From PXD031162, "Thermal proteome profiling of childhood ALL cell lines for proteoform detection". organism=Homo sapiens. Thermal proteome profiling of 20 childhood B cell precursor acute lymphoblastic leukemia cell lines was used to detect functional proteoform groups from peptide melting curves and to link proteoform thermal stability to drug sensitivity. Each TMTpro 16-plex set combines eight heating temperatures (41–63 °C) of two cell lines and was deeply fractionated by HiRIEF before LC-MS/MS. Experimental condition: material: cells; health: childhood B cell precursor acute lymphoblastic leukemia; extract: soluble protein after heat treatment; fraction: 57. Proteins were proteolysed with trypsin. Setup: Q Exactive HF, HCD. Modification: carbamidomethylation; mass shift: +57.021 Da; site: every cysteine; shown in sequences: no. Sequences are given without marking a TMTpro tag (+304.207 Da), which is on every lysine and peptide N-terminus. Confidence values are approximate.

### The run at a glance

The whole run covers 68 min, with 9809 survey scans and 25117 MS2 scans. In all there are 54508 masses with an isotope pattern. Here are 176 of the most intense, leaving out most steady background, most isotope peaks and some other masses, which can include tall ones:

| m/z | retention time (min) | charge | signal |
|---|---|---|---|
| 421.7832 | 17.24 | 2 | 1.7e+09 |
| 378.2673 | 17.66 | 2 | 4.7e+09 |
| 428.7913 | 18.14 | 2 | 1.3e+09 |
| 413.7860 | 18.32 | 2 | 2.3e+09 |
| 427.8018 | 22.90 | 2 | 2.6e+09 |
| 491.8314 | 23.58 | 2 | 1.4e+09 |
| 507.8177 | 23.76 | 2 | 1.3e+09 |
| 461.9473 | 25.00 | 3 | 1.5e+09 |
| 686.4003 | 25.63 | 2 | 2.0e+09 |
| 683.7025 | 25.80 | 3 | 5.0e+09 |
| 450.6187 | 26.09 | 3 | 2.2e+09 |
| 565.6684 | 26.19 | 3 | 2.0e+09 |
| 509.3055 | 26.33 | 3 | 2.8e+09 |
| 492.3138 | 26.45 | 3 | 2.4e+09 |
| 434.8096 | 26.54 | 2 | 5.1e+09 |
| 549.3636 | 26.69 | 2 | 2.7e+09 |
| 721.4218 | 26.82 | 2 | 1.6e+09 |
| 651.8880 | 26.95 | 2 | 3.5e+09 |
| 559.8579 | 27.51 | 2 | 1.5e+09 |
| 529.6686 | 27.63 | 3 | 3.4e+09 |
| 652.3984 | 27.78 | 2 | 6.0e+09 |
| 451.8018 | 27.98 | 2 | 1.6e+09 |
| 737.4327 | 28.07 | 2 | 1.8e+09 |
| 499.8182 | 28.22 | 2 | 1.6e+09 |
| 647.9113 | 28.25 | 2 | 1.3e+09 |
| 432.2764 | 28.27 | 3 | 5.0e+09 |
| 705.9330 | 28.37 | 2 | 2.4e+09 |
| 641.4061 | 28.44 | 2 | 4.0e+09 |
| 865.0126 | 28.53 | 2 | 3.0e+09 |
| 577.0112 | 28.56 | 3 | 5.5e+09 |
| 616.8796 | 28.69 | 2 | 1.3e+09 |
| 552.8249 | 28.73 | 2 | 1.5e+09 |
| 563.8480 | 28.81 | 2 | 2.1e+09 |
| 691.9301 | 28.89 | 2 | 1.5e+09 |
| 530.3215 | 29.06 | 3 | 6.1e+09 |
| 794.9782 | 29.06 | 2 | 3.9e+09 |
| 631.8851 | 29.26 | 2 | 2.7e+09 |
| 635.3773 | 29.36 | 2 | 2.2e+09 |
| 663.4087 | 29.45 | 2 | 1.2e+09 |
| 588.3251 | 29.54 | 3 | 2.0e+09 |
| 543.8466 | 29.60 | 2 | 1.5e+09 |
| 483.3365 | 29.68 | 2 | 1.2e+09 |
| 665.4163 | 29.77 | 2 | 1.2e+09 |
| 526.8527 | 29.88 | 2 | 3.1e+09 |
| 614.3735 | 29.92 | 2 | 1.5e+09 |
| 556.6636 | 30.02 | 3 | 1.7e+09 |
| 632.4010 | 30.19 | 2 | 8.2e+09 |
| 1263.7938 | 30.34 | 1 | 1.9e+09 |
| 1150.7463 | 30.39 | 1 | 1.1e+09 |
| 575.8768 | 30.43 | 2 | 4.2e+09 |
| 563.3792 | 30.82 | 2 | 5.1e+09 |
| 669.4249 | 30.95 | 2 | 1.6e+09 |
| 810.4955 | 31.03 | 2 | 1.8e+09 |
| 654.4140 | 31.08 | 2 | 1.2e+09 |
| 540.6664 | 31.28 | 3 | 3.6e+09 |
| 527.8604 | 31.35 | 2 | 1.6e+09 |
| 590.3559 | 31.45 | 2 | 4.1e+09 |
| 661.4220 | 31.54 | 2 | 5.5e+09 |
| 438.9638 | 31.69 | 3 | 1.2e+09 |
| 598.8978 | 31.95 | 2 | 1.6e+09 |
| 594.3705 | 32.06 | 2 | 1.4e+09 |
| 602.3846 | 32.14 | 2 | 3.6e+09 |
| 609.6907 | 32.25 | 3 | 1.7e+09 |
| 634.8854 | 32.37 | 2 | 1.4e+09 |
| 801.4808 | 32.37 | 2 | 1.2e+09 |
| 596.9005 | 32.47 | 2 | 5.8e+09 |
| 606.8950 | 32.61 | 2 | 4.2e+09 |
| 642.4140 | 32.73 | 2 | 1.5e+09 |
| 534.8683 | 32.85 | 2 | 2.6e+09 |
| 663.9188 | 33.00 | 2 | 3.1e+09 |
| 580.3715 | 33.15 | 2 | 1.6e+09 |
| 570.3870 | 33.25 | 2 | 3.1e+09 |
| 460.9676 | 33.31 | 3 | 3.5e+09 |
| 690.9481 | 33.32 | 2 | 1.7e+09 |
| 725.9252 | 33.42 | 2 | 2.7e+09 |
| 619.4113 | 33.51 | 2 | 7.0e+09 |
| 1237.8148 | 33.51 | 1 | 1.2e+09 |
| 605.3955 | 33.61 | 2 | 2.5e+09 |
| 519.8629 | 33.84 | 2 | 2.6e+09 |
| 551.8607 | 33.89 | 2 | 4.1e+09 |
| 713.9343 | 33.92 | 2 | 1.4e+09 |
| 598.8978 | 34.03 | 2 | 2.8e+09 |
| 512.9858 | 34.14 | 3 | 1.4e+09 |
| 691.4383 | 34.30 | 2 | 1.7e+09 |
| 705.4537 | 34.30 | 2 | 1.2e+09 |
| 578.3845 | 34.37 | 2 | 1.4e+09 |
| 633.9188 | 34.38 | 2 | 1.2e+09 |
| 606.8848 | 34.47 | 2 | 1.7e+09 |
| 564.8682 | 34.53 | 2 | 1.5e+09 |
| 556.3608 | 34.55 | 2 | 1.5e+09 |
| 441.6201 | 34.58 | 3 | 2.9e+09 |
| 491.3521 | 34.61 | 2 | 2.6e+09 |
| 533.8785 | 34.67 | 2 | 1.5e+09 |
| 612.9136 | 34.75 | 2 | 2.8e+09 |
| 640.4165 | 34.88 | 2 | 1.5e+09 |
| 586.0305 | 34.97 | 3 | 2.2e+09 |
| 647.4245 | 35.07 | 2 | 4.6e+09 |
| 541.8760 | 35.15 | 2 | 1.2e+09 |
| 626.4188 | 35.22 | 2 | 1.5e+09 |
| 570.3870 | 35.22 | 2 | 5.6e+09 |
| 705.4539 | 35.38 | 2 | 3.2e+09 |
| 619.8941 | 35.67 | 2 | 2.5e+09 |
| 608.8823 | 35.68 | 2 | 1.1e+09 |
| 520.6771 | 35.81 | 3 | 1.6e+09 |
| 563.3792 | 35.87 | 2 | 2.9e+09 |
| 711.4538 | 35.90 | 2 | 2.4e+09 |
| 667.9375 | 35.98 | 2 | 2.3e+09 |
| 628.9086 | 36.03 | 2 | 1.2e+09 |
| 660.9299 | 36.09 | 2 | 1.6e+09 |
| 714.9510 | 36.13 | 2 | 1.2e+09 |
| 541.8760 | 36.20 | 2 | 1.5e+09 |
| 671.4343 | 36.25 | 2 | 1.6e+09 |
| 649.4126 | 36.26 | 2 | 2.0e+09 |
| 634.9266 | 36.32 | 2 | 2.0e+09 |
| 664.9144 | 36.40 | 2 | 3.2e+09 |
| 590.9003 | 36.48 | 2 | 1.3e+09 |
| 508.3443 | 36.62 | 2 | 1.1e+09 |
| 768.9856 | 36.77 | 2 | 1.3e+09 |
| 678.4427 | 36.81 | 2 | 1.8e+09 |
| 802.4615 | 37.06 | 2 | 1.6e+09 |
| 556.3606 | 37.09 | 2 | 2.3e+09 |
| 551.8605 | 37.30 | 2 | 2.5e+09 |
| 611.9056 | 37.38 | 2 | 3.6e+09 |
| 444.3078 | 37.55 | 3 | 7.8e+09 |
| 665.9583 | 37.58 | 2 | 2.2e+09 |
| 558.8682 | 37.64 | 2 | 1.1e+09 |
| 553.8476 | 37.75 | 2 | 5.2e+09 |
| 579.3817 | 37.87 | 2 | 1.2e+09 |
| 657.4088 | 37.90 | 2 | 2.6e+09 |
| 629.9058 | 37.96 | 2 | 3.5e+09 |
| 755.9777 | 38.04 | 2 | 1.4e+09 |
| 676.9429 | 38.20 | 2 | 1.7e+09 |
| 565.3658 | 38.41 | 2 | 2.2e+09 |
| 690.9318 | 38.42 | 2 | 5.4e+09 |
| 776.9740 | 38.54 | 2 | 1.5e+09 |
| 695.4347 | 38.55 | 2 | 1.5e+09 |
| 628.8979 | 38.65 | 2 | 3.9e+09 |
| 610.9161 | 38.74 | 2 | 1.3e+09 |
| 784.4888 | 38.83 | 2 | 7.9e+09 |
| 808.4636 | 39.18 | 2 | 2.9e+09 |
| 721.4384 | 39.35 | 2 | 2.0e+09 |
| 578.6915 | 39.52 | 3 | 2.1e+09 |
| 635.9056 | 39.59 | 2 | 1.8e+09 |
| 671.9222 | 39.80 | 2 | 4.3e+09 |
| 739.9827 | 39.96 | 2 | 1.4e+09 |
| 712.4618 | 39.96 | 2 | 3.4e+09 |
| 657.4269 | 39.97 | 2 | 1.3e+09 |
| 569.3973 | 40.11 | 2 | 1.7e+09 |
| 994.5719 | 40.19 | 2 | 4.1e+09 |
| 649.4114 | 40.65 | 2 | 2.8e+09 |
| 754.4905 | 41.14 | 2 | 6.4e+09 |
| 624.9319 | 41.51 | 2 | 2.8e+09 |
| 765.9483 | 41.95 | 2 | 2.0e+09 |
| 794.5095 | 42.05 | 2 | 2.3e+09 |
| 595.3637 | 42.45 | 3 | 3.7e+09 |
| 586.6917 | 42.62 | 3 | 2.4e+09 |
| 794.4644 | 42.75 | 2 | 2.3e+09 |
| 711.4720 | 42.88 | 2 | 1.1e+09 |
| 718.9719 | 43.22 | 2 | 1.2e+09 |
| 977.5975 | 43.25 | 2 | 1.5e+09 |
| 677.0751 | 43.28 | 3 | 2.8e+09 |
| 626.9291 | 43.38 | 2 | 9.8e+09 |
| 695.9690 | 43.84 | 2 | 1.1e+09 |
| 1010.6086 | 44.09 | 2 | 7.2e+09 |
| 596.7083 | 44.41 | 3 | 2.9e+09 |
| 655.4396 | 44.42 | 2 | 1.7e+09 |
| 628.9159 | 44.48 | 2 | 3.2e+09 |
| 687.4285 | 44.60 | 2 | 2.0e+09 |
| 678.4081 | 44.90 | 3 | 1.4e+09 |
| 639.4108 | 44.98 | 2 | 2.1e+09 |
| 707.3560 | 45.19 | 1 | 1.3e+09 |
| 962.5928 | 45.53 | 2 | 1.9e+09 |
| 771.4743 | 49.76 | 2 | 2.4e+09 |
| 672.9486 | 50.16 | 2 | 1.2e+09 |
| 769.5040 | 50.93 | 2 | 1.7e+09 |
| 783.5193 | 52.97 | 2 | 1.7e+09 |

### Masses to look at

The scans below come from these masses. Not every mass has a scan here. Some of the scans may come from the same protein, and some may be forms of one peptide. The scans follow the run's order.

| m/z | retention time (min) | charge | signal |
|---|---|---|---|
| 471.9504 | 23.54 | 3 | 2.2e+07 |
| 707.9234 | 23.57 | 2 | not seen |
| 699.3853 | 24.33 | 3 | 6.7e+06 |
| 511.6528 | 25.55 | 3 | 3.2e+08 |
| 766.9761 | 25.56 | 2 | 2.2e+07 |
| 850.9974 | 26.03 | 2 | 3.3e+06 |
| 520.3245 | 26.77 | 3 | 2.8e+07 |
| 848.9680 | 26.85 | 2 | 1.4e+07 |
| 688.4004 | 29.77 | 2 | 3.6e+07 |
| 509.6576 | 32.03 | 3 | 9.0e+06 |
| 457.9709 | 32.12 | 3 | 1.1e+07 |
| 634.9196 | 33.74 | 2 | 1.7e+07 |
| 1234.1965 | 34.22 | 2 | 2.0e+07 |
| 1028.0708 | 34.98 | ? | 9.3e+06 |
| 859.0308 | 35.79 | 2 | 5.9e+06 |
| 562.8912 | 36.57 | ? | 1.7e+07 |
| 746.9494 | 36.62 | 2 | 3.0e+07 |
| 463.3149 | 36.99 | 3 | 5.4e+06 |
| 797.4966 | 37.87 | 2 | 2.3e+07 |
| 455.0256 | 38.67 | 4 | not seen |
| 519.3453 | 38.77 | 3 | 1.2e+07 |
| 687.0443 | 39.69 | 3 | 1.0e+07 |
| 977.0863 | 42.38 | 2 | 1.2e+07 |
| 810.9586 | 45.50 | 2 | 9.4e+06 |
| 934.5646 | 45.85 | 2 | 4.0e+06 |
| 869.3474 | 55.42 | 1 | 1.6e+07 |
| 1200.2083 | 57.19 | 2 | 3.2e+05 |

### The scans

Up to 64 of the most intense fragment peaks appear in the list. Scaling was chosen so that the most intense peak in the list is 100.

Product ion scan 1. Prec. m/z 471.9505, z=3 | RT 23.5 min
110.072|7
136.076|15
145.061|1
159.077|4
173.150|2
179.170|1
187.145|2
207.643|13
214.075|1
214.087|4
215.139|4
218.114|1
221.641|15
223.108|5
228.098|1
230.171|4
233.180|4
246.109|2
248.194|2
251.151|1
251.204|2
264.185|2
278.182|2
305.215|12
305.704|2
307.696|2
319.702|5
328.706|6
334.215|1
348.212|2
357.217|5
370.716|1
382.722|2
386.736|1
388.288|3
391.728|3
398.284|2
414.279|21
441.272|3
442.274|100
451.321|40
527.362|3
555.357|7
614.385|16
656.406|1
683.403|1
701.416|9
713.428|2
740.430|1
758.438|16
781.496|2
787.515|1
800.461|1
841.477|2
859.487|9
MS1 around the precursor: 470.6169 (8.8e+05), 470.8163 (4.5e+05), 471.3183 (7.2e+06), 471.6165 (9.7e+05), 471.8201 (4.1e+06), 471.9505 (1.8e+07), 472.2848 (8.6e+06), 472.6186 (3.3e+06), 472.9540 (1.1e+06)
Likeliest peptide: HITGSYK 99%
From: Lysine--tRNA ligase (KARS1, Q15046)
Interpreted peaks: 110.07 (imm(H)) | 136.08 (imm(Y)) | 145.06 (int. GS) | 159.08 (int. TG) | 187.15 (int. IT-CO) | 215.14 (int. IT) | 221.64 (b1^2+) | 228.10 (int. TGS-H2O) | 246.11 (int. TGS) | 278.18 (b2^2+) | 305.22 (intact tag) | 307.70 (y2^2+) | 319.70 (b3-H2O^2+) | 328.71 (b3^2+) | 348.21 (b4-H2O^2+) | 357.22 (b4^2+) | 370.72 (y4-H2O^2+) | 391.73 (b5-H2O^2+) | 414.28 (a1) | 442.27 (b1) | 451.32 (y1) | 527.36 (a2) | 555.36 (b2) | 614.39 (y2) | 656.41 (b3) | 683.40 (y3-H2O) | 701.42 (y3) | 713.43 (b4) | 740.43 (y4-H2O) | 758.44 (y4) | 800.46 (b5) | 841.48 (y5-H2O) | 859.49 (y5)

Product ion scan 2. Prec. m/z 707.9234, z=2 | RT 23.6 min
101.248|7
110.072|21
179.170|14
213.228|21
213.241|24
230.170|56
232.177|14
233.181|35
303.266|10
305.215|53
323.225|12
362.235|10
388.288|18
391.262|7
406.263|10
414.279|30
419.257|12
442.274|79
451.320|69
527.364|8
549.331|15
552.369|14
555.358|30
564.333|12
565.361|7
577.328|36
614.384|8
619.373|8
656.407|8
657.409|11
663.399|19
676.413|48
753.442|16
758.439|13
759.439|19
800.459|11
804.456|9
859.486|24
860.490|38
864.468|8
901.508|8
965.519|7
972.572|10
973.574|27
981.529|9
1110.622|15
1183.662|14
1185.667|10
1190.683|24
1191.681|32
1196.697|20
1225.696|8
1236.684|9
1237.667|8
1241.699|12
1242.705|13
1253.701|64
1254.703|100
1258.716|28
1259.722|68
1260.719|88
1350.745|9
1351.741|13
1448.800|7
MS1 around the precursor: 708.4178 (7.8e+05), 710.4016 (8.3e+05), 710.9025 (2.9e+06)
Likeliest peptide: HITGSYK as its M+1 isotope 95%
From: Lysine--tRNA ligase (KARS1, Q15046)
Interpreted peaks: 110.07 (imm(H)) | 305.22 (intact tag) | 414.28 (a1) | 442.27 (b1) | 451.32 (y1) | 527.36 (a2) | 555.36 (b2) | 614.38 (y2) | 656.41 (b3) | 657.41 (b3 iso1) | 758.44 (y4) | 759.44 (y4 iso1) | 800.46 (b5) | 859.49 (y5) | 860.49 (y5 iso1) | 972.57 (y6) | 973.57 (y6 iso1)

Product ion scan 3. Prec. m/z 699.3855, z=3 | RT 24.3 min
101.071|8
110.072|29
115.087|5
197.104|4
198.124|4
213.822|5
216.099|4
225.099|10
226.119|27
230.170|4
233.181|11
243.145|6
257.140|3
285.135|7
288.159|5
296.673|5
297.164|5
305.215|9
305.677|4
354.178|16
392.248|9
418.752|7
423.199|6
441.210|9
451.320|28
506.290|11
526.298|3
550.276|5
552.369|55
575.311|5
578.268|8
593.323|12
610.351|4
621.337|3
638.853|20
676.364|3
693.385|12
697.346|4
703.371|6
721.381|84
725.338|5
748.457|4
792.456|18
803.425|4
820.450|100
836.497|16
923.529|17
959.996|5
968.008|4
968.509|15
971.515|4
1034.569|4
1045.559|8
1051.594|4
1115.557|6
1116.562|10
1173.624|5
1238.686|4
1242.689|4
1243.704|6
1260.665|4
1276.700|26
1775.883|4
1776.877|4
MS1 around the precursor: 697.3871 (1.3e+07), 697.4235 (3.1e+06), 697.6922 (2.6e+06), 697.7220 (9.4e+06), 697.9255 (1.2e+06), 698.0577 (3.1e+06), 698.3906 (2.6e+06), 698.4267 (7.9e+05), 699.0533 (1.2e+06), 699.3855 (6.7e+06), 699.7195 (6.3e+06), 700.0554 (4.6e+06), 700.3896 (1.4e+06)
Likeliest peptide: SNSQVPQQSHFTK 99%
From: Transcription termination factor 2 (TTF2, Q9UNY4)
Interpreted peaks: 101.07 (imm(Q)) | 110.07 (imm(H)) | 197.10 (int. SH-CO) | 198.12 (int. PQ-CO) | 216.10 (int. SQ) | 225.10 (int. SH) | 226.12 (int. PQ) | 257.14 (int. HF-CO) | 285.14 (int. HF) | 305.22 (intact tag) | 354.18 (int. PQQ) | 392.25 (b1) | 418.75 (y4^2+) | 441.21 (int. PQQS) | 451.32 (y1) | 506.29 (b2) | 526.30 (y6^2+) | 552.37 (y2) | 575.31 (b3-H2O) | 578.27 (int. PQQSH) | 593.32 (b3) | 638.85 (y8^2+) | 693.39 (parent-H2O^3+) | 703.37 (b4-H2O) | 721.38 (b4) | 725.34 (int. PQQSHF) | 792.46 (a5) | 803.43 (b5-NH3) | 820.45 (b5) | 836.50 (y4) | 923.53 (y5) | 1034.57 (y6-NH3) | 1045.56 (b7) | 1051.59 (y6) | 1173.62 (b8) | 1276.70 (y8)

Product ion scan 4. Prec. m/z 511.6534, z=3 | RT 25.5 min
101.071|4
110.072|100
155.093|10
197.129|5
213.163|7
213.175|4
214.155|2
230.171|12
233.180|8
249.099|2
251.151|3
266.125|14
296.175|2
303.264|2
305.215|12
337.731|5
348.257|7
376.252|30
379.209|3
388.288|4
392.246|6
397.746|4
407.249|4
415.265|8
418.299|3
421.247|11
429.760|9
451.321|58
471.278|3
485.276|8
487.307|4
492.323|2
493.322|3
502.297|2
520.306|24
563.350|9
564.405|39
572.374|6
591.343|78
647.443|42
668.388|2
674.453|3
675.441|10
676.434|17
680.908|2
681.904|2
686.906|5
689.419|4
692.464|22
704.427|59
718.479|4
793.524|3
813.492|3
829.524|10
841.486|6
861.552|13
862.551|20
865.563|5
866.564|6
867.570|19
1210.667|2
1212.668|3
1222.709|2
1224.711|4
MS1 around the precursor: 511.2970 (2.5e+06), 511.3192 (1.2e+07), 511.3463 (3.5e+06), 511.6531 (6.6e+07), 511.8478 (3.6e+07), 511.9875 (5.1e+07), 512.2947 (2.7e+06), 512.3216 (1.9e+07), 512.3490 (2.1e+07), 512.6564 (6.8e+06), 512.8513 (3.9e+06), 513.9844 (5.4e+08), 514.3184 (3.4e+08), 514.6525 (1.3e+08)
Likeliest peptide: SQAIHQLK 99%
From: Lysine--tRNA ligase (KARS1, Q15046)
Interpreted peaks: 101.07 (imm(Q)) | 110.07 (imm(H)) | 251.15 (int. IH) | 266.13 (int. HQ) | 305.22 (intact tag) | 379.21 (int. IHQ) | 392.25 (b1) | 415.27 (y4^2+) | 421.25 (b5^2+) | 451.32 (y1) | 485.28 (b6^2+) | 502.30 (b2-H2O) | 520.31 (b2) | 563.35 (a3) | 564.41 (y2) | 591.34 (b3) | 674.45 (y3-H2O) | 675.44 (y3-NH3) | 676.43 (a4) | 692.46 (y3) | 704.43 (b4) | 813.49 (a5) | 829.52 (y4) | 841.49 (b5)

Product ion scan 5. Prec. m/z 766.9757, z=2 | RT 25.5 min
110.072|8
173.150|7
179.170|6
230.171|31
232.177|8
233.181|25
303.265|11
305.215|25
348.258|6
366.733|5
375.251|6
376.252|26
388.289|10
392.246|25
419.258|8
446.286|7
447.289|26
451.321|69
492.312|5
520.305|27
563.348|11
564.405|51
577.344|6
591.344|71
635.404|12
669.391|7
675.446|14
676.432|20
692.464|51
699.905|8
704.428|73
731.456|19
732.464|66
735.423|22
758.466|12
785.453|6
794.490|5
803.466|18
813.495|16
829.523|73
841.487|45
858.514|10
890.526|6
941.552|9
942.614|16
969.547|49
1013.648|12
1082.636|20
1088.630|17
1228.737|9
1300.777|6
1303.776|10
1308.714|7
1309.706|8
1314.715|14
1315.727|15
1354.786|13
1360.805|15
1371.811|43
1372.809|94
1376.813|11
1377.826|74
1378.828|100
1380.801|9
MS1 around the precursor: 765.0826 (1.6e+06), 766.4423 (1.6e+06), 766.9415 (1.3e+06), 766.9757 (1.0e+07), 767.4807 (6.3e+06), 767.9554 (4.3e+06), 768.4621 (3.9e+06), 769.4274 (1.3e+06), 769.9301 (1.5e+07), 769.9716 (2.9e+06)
Same neutral mass as scan 4, in a different charge state and at about the same time. The peaks in common include scan 4's b2, b3, b4, b5, y1, y2, y3 and y4.
Likeliest peptide: SQAIHQLK 99%
From: Lysine--tRNA ligase (KARS1, Q15046)
Interpreted peaks: 110.07 (imm(H)) | 305.22 (intact tag) | 392.25 (b1) | 451.32 (y1) | 492.31 (a2) | 520.31 (b2) | 563.35 (a3) | 564.41 (y2) | 591.34 (b3) | 676.43 (a4) | 692.46 (y3) | 704.43 (b4) | 758.47 (parent-NH3^2+) | 813.50 (a5) | 829.52 (y4) | 841.49 (b5) | 941.55 (a6) | 942.61 (y5) | 969.55 (b6) | 1013.65 (y6) | 1082.64 (b7)

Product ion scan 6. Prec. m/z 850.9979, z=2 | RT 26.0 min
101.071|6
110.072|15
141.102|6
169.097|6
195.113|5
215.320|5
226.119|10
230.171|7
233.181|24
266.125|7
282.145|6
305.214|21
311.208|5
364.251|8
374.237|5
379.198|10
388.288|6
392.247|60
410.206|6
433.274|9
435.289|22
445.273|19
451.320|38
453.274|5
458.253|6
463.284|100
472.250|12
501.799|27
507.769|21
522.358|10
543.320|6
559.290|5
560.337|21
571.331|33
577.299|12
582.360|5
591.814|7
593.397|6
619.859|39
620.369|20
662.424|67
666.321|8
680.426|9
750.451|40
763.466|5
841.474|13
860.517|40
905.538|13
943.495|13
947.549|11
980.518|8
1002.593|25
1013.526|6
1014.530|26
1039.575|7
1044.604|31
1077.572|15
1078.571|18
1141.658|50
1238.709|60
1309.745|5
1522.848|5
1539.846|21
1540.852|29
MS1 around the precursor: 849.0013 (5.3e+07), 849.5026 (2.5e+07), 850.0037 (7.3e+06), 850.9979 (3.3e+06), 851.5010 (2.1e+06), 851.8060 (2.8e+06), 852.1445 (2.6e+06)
Likeliest peptide: SAPPPSPTPNK 99%
From: Zinc finger MYM-type protein 2 (ZMYM2, Q9UBW7)
Interpreted peaks: 141.10 (int. AP-CO) | 169.10 (int. AP) | 195.11 (int. PP) | 282.15 (int. PPS) | 305.21 (intact tag) | 364.25 (a1) | 379.20 (int. PPPS) | 392.25 (b1) | 410.21 (int. PTPN) | 435.29 (a2) | 445.27 (b2-H2O) | 451.32 (y1) | 463.28 (b2) | 560.34 (b3) | 571.33 (y8^2+) | 577.30 (int. PPPSPT) | 619.86 (y9^2+) | 763.47 (y4) | 841.47 (b6) | 860.52 (y5) | 947.55 (y6) | 1039.58 (b8) | 1044.60 (y7) | 1141.66 (y8) | 1238.71 (y9) | 1309.75 (y10)

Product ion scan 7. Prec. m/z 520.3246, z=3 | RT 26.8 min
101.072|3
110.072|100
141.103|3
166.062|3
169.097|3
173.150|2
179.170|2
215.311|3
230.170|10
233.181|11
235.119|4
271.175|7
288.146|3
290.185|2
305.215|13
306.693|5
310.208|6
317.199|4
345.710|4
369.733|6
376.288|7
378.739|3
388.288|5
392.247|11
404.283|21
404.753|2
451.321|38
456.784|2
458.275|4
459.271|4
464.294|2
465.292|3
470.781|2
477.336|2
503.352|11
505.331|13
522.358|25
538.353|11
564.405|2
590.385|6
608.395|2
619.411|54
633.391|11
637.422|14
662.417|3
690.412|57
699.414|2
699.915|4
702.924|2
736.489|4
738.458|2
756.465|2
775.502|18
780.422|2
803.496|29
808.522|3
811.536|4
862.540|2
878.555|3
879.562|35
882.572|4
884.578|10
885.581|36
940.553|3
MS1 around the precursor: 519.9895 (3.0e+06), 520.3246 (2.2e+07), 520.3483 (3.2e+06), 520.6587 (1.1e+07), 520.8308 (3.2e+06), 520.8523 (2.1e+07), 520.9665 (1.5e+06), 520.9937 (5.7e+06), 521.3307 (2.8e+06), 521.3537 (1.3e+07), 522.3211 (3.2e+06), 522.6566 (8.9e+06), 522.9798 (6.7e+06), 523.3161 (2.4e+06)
Likeliest peptide: SIQGIHPAK 99%
From: RNA-binding protein 33 (RBM33, Q96EV2)
Interpreted peaks: 101.07 (imm(Q)) | 110.07 (imm(H)) | 141.10 (int. PA-CO) | 169.10 (int. PA) | 235.12 (int. HP) | 305.22 (intact tag) | 310.21 (y3^2+) | 378.74 (y4^2+) | 392.25 (b1) | 451.32 (y1) | 470.78 (b6^2+) | 477.34 (a2) | 505.33 (b2) | 522.36 (y2) | 619.41 (y3) | 633.39 (b3) | 662.42 (a4) | 690.41 (b4) | 738.46 (y4-H2O) | 756.47 (y4) | 775.50 (a5) | 803.50 (b5) | 940.55 (b6)

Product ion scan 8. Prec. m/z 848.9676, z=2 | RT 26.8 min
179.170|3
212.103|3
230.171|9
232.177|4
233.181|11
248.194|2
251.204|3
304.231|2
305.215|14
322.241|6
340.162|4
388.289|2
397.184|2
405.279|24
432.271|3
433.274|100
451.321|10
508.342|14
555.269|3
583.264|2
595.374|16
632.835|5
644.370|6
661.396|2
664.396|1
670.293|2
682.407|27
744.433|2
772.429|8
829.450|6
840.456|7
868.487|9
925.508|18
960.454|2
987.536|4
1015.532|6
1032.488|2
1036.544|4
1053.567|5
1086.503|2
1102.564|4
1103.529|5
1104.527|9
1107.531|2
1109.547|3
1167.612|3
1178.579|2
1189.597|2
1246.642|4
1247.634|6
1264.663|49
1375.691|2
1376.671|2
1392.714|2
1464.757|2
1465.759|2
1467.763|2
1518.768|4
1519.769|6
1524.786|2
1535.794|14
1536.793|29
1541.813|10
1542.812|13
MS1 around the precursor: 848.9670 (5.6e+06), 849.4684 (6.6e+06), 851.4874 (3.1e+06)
Likeliest peptide: QPNQGWSSGK 99%
From: Trinucleotide repeat-containing gene 6B protein (TNRC6B, Q9UPQ9)
Interpreted peaks: 212.10 (int. PN) | 305.22 (intact tag) | 340.16 (int. PNQ) | 397.18 (int. PNQG) | 405.28 (a1) | 433.27 (b1) | 451.32 (y1) | 508.34 (y2) | 583.26 (int. PNQGW) | 595.37 (y3) | 632.84 (y9^2+) | 644.37 (b3) | 664.40 (y4-H2O) | 670.29 (int. PNQGWS) | 682.41 (y4) | 744.43 (a4) | 772.43 (b4) | 829.45 (b5) | 840.46 (parent-NH3^2+) | 868.49 (y5) | 925.51 (y6) | 987.54 (a6) | 1015.53 (b6) | 1036.54 (y7-NH3) | 1053.57 (y7) | 1102.56 (b7) | 1167.61 (y8) | 1189.60 (b8) | 1246.64 (y9-H2O) | 1247.63 (y9-NH3) | 1264.66 (y9)

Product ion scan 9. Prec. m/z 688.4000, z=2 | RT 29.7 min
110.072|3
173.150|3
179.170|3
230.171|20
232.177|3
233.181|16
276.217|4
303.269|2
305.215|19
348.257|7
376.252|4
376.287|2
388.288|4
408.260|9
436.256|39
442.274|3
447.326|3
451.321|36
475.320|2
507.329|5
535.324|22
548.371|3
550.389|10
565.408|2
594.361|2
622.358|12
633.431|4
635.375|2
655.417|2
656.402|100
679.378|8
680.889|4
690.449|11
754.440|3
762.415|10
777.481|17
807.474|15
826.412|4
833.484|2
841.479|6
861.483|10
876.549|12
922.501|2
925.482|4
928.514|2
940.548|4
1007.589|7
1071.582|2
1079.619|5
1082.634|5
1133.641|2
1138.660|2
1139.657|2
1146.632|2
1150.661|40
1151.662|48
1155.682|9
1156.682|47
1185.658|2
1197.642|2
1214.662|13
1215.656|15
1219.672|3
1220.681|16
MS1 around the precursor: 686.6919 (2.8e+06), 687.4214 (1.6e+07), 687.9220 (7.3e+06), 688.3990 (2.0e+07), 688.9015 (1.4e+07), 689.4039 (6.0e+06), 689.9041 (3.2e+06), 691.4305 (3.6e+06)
Likeliest peptide: MVSGM[Oxidation]VK 99%
From: Lysine--tRNA ligase (KARS1, Q15046)
Interpreted peaks: 305.22 (intact tag) | 408.26 (a1) | 436.26 (b1) | 451.32 (y1) | 507.33 (a2) | 535.32 (b2) | 550.39 (y2) | 594.36 (a3) | 622.36 (b3) | 633.43 (y3-CH4SO) | 656.40 (parent-CH4SO^2+) | 679.38 (b4) | 690.45 (y4-CH4SO) | 754.44 (y4) | 762.42 (b5-CH4SO) | 777.48 (y5-CH4SO) | 826.41 (b5) | 841.48 (y5) | 861.48 (b6-CH4SO) | 876.55 (y6-CH4SO) | 925.48 (b6) | 940.55 (y6)

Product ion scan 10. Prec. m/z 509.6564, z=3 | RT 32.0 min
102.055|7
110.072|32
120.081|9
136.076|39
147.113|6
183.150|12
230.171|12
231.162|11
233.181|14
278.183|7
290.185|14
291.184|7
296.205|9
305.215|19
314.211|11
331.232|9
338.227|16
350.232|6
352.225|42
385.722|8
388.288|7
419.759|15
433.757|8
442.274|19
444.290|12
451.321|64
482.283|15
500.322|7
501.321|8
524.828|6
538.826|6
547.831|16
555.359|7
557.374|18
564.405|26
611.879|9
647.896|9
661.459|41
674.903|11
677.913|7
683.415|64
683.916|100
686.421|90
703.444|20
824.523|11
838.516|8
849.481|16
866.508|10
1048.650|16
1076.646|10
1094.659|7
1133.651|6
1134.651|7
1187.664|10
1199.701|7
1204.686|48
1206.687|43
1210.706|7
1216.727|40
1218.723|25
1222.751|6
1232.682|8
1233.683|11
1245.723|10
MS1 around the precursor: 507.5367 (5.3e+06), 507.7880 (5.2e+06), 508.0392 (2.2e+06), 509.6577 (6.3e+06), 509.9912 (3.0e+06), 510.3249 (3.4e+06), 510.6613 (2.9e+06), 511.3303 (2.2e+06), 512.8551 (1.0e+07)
Likeliest peptide: RIEYPLK 99%
From: Hypoxia-inducible factor 1-alpha inhibitor (HIF1AN, Q9NWT6)
Interpreted peaks: 102.06 (imm(E)) | 136.08 (imm(Y)) | 231.16 (b1^2+) | 305.22 (intact tag) | 331.23 (y3^2+) | 352.23 (b3^2+) | 433.76 (b4^2+) | 451.32 (y1) | 482.28 (b5^2+) | 524.83 (y6-H2O^2+) | 538.83 (b6^2+) | 557.37 (b2-NH3) | 564.41 (y2) | 661.46 (y3) | 686.42 (b3-NH3) | 703.44 (b3) | 824.52 (y4) | 838.52 (a4) | 849.48 (b4-NH3) | 866.51 (b4) | 1048.65 (a6) | 1076.65 (b6)

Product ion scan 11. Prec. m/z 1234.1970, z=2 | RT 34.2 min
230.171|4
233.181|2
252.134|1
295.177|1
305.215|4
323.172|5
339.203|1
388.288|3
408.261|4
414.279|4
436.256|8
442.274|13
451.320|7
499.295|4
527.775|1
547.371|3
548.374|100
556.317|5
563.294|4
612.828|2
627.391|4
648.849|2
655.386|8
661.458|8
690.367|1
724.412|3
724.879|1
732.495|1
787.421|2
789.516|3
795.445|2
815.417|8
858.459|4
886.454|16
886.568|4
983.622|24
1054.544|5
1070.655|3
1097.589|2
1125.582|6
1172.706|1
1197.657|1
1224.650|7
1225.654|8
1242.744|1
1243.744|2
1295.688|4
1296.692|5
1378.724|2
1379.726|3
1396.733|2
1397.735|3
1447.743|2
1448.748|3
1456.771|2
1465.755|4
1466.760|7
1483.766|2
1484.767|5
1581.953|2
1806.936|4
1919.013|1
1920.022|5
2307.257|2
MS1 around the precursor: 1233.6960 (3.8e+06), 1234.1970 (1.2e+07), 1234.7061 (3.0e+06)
Likeliest peptide: HGGVCAPAAVATSPPGAIPK as its M+1 isotope 99%
From: Transforming acidic coiled-coil-containing protein 3 (TACC3, Q9Y6A5)
Interpreted peaks: 252.13 (int. PPG) | 305.22 (intact tag) | 323.17 (int. PPGA) | 339.20 (int. PAAV) | 414.28 (a1) | 436.26 (int. PPGAI) | 442.27 (b1) | 451.32 (y1) | 499.30 (b2) | 548.37 (y2) | 556.32 (b3) | 612.83 (b10^2+) | 627.39 (a4) | 655.39 (b4) | 661.46 (y3) | 732.50 (y4) | 787.42 (a5) | 789.52 (y5) | 815.42 (b5) | 858.46 (a6) | 886.45 (b6) | 886.57 (y6) | 983.62 (y7) | 1054.54 (b8) | 1070.66 (y8) | 1097.59 (a9) | 1125.58 (b9) | 1224.65 (b10) | 1225.65 (b10 iso1) | 1242.74 (y10) | 1243.74 (y10 iso1) | 1295.69 (b11) | 1296.69 (b11 iso1) | 1378.72 (b12-H2O) | 1379.73 (b12-H2O iso1) | 1396.73 (b12) | 1397.74 (b12 iso1) | 1465.76 (b13-H2O) | 1466.76 (b13-H2O iso1) | 1483.77 (b13) | 1484.77 (b13 iso1) | 1919.01 (b18) | 1920.02 (b18 iso1)

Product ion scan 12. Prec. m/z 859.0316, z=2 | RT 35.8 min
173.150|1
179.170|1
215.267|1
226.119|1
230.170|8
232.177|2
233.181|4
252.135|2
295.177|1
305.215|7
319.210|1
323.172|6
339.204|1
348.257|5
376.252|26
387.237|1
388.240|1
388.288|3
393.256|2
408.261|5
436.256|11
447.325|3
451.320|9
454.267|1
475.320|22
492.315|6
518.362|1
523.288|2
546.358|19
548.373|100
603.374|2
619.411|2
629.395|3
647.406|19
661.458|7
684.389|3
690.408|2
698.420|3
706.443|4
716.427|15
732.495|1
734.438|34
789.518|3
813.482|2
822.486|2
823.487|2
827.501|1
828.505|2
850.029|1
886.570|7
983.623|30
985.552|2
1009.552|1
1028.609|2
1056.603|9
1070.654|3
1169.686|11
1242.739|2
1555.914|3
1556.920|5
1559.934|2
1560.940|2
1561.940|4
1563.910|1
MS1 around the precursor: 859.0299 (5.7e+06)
Likeliest peptide: AVATSPPGAIPK 99%
From: Transforming acidic coiled-coil-containing protein 3 (TACC3, Q9Y6A5)
Interpreted peaks: 226.12 (int. PGA) | 252.14 (int. PPG) | 305.22 (intact tag) | 323.17 (int. PPGA) | 339.20 (int. PGAI) | 348.26 (a1) | 376.25 (b1) | 436.26 (int. PPGAI) | 447.33 (a2) | 451.32 (y1) | 475.32 (b2) | 492.32 (y7^2+) | 518.36 (a3) | 546.36 (b3) | 548.37 (y2) | 619.41 (a4) | 629.40 (b4-H2O) | 647.41 (b4) | 661.46 (y3) | 706.44 (a5) | 716.43 (b5-H2O) | 732.50 (y4) | 734.44 (b5) | 789.52 (y5) | 813.48 (b6-H2O) | 850.03 (parent-H2O^2+) | 886.57 (y6) | 983.62 (y7) | 1028.61 (a9) | 1056.60 (b9) | 1070.65 (y8) | 1169.69 (b10) | 1242.74 (y10)

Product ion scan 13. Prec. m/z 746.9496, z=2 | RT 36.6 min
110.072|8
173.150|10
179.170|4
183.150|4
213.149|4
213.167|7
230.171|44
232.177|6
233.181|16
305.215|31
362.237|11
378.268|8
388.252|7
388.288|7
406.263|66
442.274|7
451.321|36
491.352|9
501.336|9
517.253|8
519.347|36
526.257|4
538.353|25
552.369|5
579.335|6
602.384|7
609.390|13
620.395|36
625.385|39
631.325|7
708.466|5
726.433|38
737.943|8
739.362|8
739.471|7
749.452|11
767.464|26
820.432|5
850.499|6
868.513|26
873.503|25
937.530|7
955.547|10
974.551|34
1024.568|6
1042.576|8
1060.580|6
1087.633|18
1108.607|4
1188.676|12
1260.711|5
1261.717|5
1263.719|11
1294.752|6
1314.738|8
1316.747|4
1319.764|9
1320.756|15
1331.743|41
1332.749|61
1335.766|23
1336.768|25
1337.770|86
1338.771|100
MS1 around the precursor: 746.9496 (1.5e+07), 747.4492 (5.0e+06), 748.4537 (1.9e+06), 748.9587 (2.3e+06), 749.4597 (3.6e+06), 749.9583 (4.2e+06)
Likeliest peptide: TITFTSSK 99%
From: Zinc finger MYM-type protein 2 (ZMYM2, Q9UBW7)
Interpreted peaks: 305.22 (intact tag) | 378.27 (a1) | 406.26 (b1) | 451.32 (y1) | 491.35 (a2) | 501.34 (b2-H2O) | 519.35 (b2) | 538.35 (y2) | 602.38 (b3-H2O) | 620.40 (b3) | 625.39 (y3) | 726.43 (y4) | 737.94 (parent-H2O^2+) | 739.47 (a4) | 749.45 (b4-H2O) | 767.46 (b4) | 850.50 (b5-H2O) | 868.51 (b5) | 873.50 (y5) | 937.53 (b6-H2O) | 955.55 (b6) | 974.55 (y6) | 1024.57 (b7-H2O) | 1042.58 (b7) | 1087.63 (y7)

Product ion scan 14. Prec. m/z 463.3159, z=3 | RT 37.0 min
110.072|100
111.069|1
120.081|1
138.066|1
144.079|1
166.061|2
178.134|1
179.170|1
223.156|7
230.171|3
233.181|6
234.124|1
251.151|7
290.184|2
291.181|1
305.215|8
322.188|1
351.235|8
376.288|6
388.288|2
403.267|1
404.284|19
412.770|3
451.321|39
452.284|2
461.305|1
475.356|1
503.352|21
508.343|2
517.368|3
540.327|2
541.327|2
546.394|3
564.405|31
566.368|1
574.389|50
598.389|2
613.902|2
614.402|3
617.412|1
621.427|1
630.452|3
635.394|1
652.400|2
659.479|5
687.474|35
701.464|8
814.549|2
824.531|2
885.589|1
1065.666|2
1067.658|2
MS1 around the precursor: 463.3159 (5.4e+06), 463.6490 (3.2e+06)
Likeliest peptide: VVALHLK 99%
From: Transcription termination factor 2 (TTF2, Q9UNY4)
Interpreted peaks: 110.07 (imm(H)) | 223.16 (int. LH-CO) | 251.15 (int. LH) | 305.22 (intact tag) | 322.19 (int. ALH) | 351.24 (y3^2+) | 376.29 (a1) | 404.28 (b1) | 412.77 (b5^2+) | 451.32 (y1) | 475.36 (a2) | 503.35 (b2) | 546.39 (a3) | 564.41 (y2) | 574.39 (b3) | 659.48 (a4) | 687.47 (b4) | 701.46 (y3) | 814.55 (y4) | 824.53 (b5) | 885.59 (y5)

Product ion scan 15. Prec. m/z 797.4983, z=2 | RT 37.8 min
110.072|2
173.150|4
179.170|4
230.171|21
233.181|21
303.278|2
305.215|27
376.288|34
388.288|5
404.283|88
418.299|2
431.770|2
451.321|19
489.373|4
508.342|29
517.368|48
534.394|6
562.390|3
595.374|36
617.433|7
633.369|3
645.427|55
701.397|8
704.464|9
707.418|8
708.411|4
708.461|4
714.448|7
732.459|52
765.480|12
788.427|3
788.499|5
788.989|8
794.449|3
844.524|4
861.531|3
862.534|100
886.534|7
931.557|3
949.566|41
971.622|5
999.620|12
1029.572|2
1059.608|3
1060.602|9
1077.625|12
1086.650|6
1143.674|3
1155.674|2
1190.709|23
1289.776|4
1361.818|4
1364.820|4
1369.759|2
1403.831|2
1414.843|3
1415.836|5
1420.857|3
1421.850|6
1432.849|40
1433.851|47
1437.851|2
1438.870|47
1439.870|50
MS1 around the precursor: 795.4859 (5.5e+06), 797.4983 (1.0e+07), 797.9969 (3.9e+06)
Likeliest peptide: VLQSPGLSGK 99%
From: Protein flightless-1 homolog (FLII, Q13045)
Interpreted peaks: 305.22 (intact tag) | 376.29 (a1) | 404.28 (b1) | 431.77 (y6^2+) | 451.32 (y1) | 489.37 (a2) | 508.34 (y2) | 517.37 (b2) | 595.37 (y3) | 617.43 (a3) | 645.43 (b3) | 704.46 (a4) | 708.46 (y4) | 714.45 (b4-H2O) | 732.46 (b4) | 765.48 (y5) | 788.99 (parent-NH3^2+) | 844.52 (y6-H2O) | 862.53 (y6) | 886.53 (b6) | 931.56 (y7-H2O) | 949.57 (y7) | 971.62 (a7) | 999.62 (b7) | 1059.61 (y8-H2O) | 1060.60 (y8-NH3) | 1077.63 (y8) | 1086.65 (b8) | 1143.67 (b9) | 1190.71 (y9)

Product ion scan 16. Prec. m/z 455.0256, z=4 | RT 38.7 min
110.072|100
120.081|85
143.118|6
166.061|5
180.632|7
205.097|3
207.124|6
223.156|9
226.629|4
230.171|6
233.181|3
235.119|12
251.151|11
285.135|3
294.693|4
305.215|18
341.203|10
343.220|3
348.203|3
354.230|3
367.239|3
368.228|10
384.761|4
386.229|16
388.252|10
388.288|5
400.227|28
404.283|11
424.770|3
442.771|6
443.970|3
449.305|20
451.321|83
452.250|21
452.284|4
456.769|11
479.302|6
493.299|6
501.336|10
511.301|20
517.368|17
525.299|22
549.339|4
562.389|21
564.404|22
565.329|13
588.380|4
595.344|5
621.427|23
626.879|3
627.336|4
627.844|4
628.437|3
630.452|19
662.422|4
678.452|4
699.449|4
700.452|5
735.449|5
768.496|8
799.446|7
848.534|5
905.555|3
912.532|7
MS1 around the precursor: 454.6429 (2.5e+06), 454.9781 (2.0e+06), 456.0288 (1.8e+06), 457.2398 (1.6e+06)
Likeliest peptide: M[Oxidation]LPHLHFGLK 99%
From: Lysine--tRNA ligase (KARS1, Q15046)
Interpreted peaks: 110.07 (imm(H)) | 120.08 (imm(F)) | 205.10 (int. FG) | 207.12 (int. PH-CO) | 223.16 (int. HL-CO) | 235.12 (int. PH) | 251.15 (int. HL) | 285.14 (int. HF) | 305.22 (intact tag) | 348.20 (int. LPH) | 400.23 (b4^2+) | 451.32 (y1) | 452.25 (b1) | 456.77 (b5^2+) | 501.34 (b2-CH4SO) | 525.30 (b6^2+) | 564.40 (y2) | 565.33 (b2) | 621.43 (y3) | 626.88 (y8^2+) | 735.45 (b4-CH4SO) | 768.50 (y4) | 799.45 (b4) | 848.53 (b5-CH4SO) | 905.56 (y5) | 912.53 (b5)

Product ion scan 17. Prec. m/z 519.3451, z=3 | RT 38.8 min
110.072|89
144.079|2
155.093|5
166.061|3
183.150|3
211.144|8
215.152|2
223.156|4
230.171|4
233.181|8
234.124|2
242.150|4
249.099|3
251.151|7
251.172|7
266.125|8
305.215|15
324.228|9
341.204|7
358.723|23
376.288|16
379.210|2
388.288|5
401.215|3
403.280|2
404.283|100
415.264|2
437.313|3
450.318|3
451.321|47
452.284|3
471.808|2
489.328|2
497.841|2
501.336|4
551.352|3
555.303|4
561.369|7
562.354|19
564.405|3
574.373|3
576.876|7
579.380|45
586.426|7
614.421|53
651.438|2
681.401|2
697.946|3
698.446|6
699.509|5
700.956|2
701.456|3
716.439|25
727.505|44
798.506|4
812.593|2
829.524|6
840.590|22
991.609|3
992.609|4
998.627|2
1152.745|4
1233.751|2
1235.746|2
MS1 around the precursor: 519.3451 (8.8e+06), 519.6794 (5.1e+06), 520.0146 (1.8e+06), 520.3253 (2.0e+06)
Likeliest peptide: VPLLLHQK 99%
From: Transcription termination factor 2 (TTF2, Q9UNY4)
Interpreted peaks: 110.07 (imm(H)) | 183.15 (int. PL-CO) | 211.14 (int. PL) | 223.16 (int. LH-CO) | 251.15 (int. LH) | 266.13 (int. HQ) | 305.22 (intact tag) | 324.23 (int. PLL) | 358.72 (y3^2+) | 376.29 (a1) | 379.21 (int. LHQ) | 404.28 (b1) | 415.26 (y4^2+) | 437.31 (int. PLLL) | 451.32 (y1) | 471.81 (y5^2+) | 489.33 (b6^2+) | 501.34 (b2) | 561.37 (y2-H2O) | 562.35 (y2-NH3) | 574.37 (int. PLLLH) | 576.88 (y7^2+) | 579.38 (y2) | 586.43 (a3) | 614.42 (b3) | 699.51 (a4) | 716.44 (y3) | 727.51 (b4) | 812.59 (a5) | 829.52 (y4) | 840.59 (b5) | 1152.75 (y7)

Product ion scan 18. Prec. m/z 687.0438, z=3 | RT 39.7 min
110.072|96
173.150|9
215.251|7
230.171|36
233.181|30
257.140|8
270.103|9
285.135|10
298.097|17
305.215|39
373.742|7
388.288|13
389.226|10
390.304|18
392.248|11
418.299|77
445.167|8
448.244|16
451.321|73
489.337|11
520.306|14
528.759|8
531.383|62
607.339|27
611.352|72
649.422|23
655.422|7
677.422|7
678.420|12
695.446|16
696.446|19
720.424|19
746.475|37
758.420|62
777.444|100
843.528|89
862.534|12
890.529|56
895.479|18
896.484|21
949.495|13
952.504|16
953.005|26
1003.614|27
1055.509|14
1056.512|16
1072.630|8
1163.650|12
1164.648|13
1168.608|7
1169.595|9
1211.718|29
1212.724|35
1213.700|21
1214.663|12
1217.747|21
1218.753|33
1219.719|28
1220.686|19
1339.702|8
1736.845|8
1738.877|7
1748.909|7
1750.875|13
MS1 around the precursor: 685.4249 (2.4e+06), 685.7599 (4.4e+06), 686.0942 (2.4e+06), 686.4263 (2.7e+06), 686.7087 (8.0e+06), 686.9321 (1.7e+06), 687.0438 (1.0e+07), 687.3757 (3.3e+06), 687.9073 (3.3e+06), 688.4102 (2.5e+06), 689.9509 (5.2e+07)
Likeliest peptide: SQSLGIICHFCK as its M+1 isotope 99%
From: Zinc finger MYM-type protein 2 (ZMYM2, Q9UBW7)
Interpreted peaks: 110.07 (imm(H)) | 305.22 (intact tag) | 392.25 (b1) | 445.17 (int. CHF) | 448.24 (y4^2+) | 451.32 (y1) | 520.31 (b2) | 607.34 (b3) | 611.35 (y2) | 720.42 (b4) | 758.42 (y3) | 777.44 (b5) | 862.53 (a6) | 890.53 (b6) | 895.48 (y4) | 896.48 (y4 iso1) | 1003.61 (b7) | 1055.51 (y5) | 1056.51 (y5 iso1) | 1163.65 (b8) | 1164.65 (b8 iso1)

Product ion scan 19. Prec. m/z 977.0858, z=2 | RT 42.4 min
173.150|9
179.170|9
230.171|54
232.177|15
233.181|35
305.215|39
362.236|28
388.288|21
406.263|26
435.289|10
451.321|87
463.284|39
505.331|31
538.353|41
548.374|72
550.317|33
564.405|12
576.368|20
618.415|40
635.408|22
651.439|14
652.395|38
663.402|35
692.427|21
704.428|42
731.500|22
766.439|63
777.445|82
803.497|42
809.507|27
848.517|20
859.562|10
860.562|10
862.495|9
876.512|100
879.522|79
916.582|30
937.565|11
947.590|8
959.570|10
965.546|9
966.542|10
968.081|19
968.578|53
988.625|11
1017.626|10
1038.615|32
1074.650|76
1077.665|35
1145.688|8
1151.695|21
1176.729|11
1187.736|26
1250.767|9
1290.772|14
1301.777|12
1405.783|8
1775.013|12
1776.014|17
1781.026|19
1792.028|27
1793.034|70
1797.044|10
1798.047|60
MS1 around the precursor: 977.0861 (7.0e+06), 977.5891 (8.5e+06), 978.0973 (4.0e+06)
Likeliest peptide: GTSLNVVVLNNSK 99%
From: Fucose-1-phosphate guanylyltransferase (FPGT, O14772)
Interpreted peaks: 305.22 (intact tag) | 362.24 (b1) | 435.29 (a2) | 451.32 (y1) | 463.28 (b2) | 538.35 (y2) | 550.32 (b3) | 635.41 (a4) | 652.40 (y3) | 663.40 (b4) | 766.44 (y4) | 777.45 (b5) | 848.52 (a6) | 862.50 (y5-NH3) | 876.51 (b6) | 879.52 (y5) | 968.08 (parent-H2O^2+) | 968.58 (parent-NH3^2+) | 1074.65 (b8) | 1077.67 (y7) | 1176.73 (y8) | 1187.74 (b9) | 1290.77 (y9) | 1301.78 (b10)

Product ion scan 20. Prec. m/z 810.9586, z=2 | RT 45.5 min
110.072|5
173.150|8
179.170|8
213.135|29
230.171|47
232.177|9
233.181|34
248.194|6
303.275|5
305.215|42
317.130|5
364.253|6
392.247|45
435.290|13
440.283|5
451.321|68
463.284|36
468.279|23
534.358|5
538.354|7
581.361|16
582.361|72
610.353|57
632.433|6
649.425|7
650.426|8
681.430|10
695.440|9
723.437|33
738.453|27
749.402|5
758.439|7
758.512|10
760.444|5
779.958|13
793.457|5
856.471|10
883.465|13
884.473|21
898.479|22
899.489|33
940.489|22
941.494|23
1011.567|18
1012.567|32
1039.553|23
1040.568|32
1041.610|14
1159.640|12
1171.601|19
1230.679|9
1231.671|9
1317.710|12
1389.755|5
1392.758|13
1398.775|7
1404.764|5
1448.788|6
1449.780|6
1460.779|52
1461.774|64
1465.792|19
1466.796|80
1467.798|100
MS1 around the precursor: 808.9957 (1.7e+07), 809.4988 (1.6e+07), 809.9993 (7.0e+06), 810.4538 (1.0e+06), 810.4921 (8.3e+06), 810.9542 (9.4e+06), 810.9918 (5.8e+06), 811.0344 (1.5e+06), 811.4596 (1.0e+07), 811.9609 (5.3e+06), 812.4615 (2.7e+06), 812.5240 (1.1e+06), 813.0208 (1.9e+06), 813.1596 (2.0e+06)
Likeliest peptide: SAFLCGVMK 99%
From: Heterogeneous nuclear ribonucleoprotein Q (SYNCRIP, O60506) (or a close relative)
Interpreted peaks: 305.22 (intact tag) | 317.13 (int. CGV) | 364.25 (a1) | 392.25 (b1) | 435.29 (a2) | 451.32 (y1) | 463.28 (b2) | 582.36 (y2) | 610.35 (b3) | 681.43 (y3) | 695.44 (a4) | 723.44 (b4) | 738.45 (y4) | 883.47 (b5) | 898.48 (y5) | 940.49 (b6) | 941.49 (b6 iso1) | 1011.57 (y6) | 1039.55 (b7)

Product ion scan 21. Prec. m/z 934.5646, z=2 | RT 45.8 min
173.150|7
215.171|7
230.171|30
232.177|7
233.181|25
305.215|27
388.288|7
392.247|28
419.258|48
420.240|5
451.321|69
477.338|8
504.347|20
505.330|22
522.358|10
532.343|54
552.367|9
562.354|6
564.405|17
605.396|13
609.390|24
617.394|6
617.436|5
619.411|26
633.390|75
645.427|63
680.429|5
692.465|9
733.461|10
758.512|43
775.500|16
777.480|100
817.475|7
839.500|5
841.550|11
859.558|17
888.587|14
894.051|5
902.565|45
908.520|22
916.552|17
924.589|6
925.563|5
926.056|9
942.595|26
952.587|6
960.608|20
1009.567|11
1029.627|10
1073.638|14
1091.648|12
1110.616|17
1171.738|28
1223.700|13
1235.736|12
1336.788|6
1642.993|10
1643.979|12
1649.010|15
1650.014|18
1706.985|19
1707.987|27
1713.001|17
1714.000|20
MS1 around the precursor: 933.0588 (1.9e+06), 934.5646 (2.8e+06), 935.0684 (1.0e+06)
Likeliest peptide: NIILTTMPAGTK 99%
From: Nuclear factor related to kappa-B-binding protein (NFRKB, Q6P4R8)
Interpreted peaks: 305.22 (intact tag) | 419.26 (b1) | 451.32 (y1) | 504.35 (a2) | 532.34 (b2) | 552.37 (y2) | 609.39 (y3) | 617.44 (a3) | 645.43 (b3) | 680.43 (y4) | 758.51 (b4) | 777.48 (y5) | 841.55 (b5-H2O) | 859.56 (b5) | 908.52 (y6) | 925.56 (parent-H2O^2+) | 926.06 (parent-NH3^2+) | 942.60 (b6-H2O) | 960.61 (b6) | 1009.57 (y7) | 1073.64 (b7-H2O) | 1091.65 (b7) | 1110.62 (y8) | 1223.70 (y9) | 1336.79 (y10)

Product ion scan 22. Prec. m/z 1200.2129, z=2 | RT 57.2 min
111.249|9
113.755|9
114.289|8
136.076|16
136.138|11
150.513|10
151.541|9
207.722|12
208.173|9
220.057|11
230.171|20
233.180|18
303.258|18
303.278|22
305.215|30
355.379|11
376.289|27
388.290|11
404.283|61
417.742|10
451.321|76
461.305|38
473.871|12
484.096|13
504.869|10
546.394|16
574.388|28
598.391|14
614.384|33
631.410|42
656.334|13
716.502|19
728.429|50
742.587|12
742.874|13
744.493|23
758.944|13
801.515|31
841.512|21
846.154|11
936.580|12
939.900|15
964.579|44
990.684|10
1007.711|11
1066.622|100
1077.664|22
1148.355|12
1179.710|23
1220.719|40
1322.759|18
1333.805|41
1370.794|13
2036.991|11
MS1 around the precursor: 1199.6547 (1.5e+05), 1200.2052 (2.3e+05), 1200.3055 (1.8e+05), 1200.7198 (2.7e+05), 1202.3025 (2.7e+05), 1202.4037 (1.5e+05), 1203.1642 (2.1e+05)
Likeliest peptide: VGLGLGYLE[Methyl]LPQINYK 90%
From: Protein flightless-1 homolog (FLII, Q13045)
Interpreted peaks: 136.08 (imm(Y)) | 305.22 (intact tag) | 376.29 (a1) | 404.28 (b1) | 451.32 (y1) | 461.31 (b2) | 546.39 (a3) | 574.39 (b3) | 614.38 (y2) | 631.41 (b4) | 716.50 (a5) | 728.43 (y3) | 744.49 (b5) | 801.52 (b6) | 841.51 (y4) | 936.58 (a7) | 964.58 (b7) | 1066.62 (y6) | 1077.66 (b8) | 1179.71 (y7) | 1220.72 (b9) | 1322.76 (y8) | 1333.81 (b10)

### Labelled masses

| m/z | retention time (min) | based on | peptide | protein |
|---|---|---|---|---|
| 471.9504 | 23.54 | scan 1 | HITGSYK | KARS1 |
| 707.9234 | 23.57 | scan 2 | HITGSYK as its M+1 isotope | KARS1 |
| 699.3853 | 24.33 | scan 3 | SNSQVPQQSHFTK | TTF2 |
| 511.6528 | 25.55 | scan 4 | SQAIHQLK | KARS1 |
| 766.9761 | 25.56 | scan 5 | SQAIHQLK | KARS1 |
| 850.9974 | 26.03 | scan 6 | SAPPPSPTPNK | ZMYM2 |
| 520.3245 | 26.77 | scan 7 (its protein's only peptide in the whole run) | SIQGIHPAK | RBM33 (rests on one peptide) |
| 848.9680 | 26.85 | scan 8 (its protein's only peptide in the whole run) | QPNQGWSSGK | TNRC6B (rests on one peptide) |
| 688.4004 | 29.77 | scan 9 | MVSGM[Oxidation]VK | KARS1 |
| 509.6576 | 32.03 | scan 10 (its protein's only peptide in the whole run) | RIEYPLK | HIF1AN (rests on one peptide) |
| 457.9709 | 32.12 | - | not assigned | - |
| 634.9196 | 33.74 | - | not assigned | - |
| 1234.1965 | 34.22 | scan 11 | HGGVCAPAAVATSPPGAIPK as its M+1 isotope | TACC3 |
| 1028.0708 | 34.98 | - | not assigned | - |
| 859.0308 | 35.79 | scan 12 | AVATSPPGAIPK | TACC3 |
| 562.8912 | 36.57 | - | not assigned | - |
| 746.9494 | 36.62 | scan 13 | TITFTSSK | ZMYM2 |
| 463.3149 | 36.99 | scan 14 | VVALHLK | TTF2 |
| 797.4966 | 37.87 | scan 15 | VLQSPGLSGK | FLII |
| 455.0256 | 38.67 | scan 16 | M[Oxidation]LPHLHFGLK | KARS1 |
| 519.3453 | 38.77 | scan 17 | VPLLLHQK | TTF2 |
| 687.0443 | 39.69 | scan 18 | SQSLGIICHFCK as its M+1 isotope | ZMYM2 |
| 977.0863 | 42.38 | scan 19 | GTSLNVVVLNNSK | FPGT |
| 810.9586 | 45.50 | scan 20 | SAFLCGVMK | SYNCRIP (or a close relative) |
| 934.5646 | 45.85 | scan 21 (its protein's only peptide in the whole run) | NIILTTMPAGTK | NFRKB (rests on one peptide) |
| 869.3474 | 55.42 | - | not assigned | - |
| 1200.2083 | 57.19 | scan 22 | VGLGLGYLE[Methyl]LPQINYK | FLII |

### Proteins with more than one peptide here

- Scans 1, 2, 4, 5, 9 and 16: 4 peptides of Lysine--tRNA ligase (KARS1, Q15046). These scans cover residues 81-88, 212-221 and 357-370 of its 597 residues.
- Scans 3, 14 and 17: 3 peptides of Transcription termination factor 2 (TTF2, Q9UNY4). These scans cover residues 469-481, 568-575 and 1024-1030 of its 1162 residues.
- Scans 6, 13 and 18: 3 peptides of Zinc finger MYM-type protein 2 (ZMYM2, Q9UBW7). These scans cover residues 81-88, 577-588 and 833-843 of its 1377 residues.
- Scans 11 and 12: 2 peptides of Transforming acidic coiled-coil-containing protein 3 (TACC3, Q9Y6A5). These scans cover residues 238-257 of its 838 residues.
- Scans 15 and 22: 2 peptides of Protein flightless-1 homolog (FLII, Q13045). These scans cover residues 731-746 and 853-862 of its 1269 residues.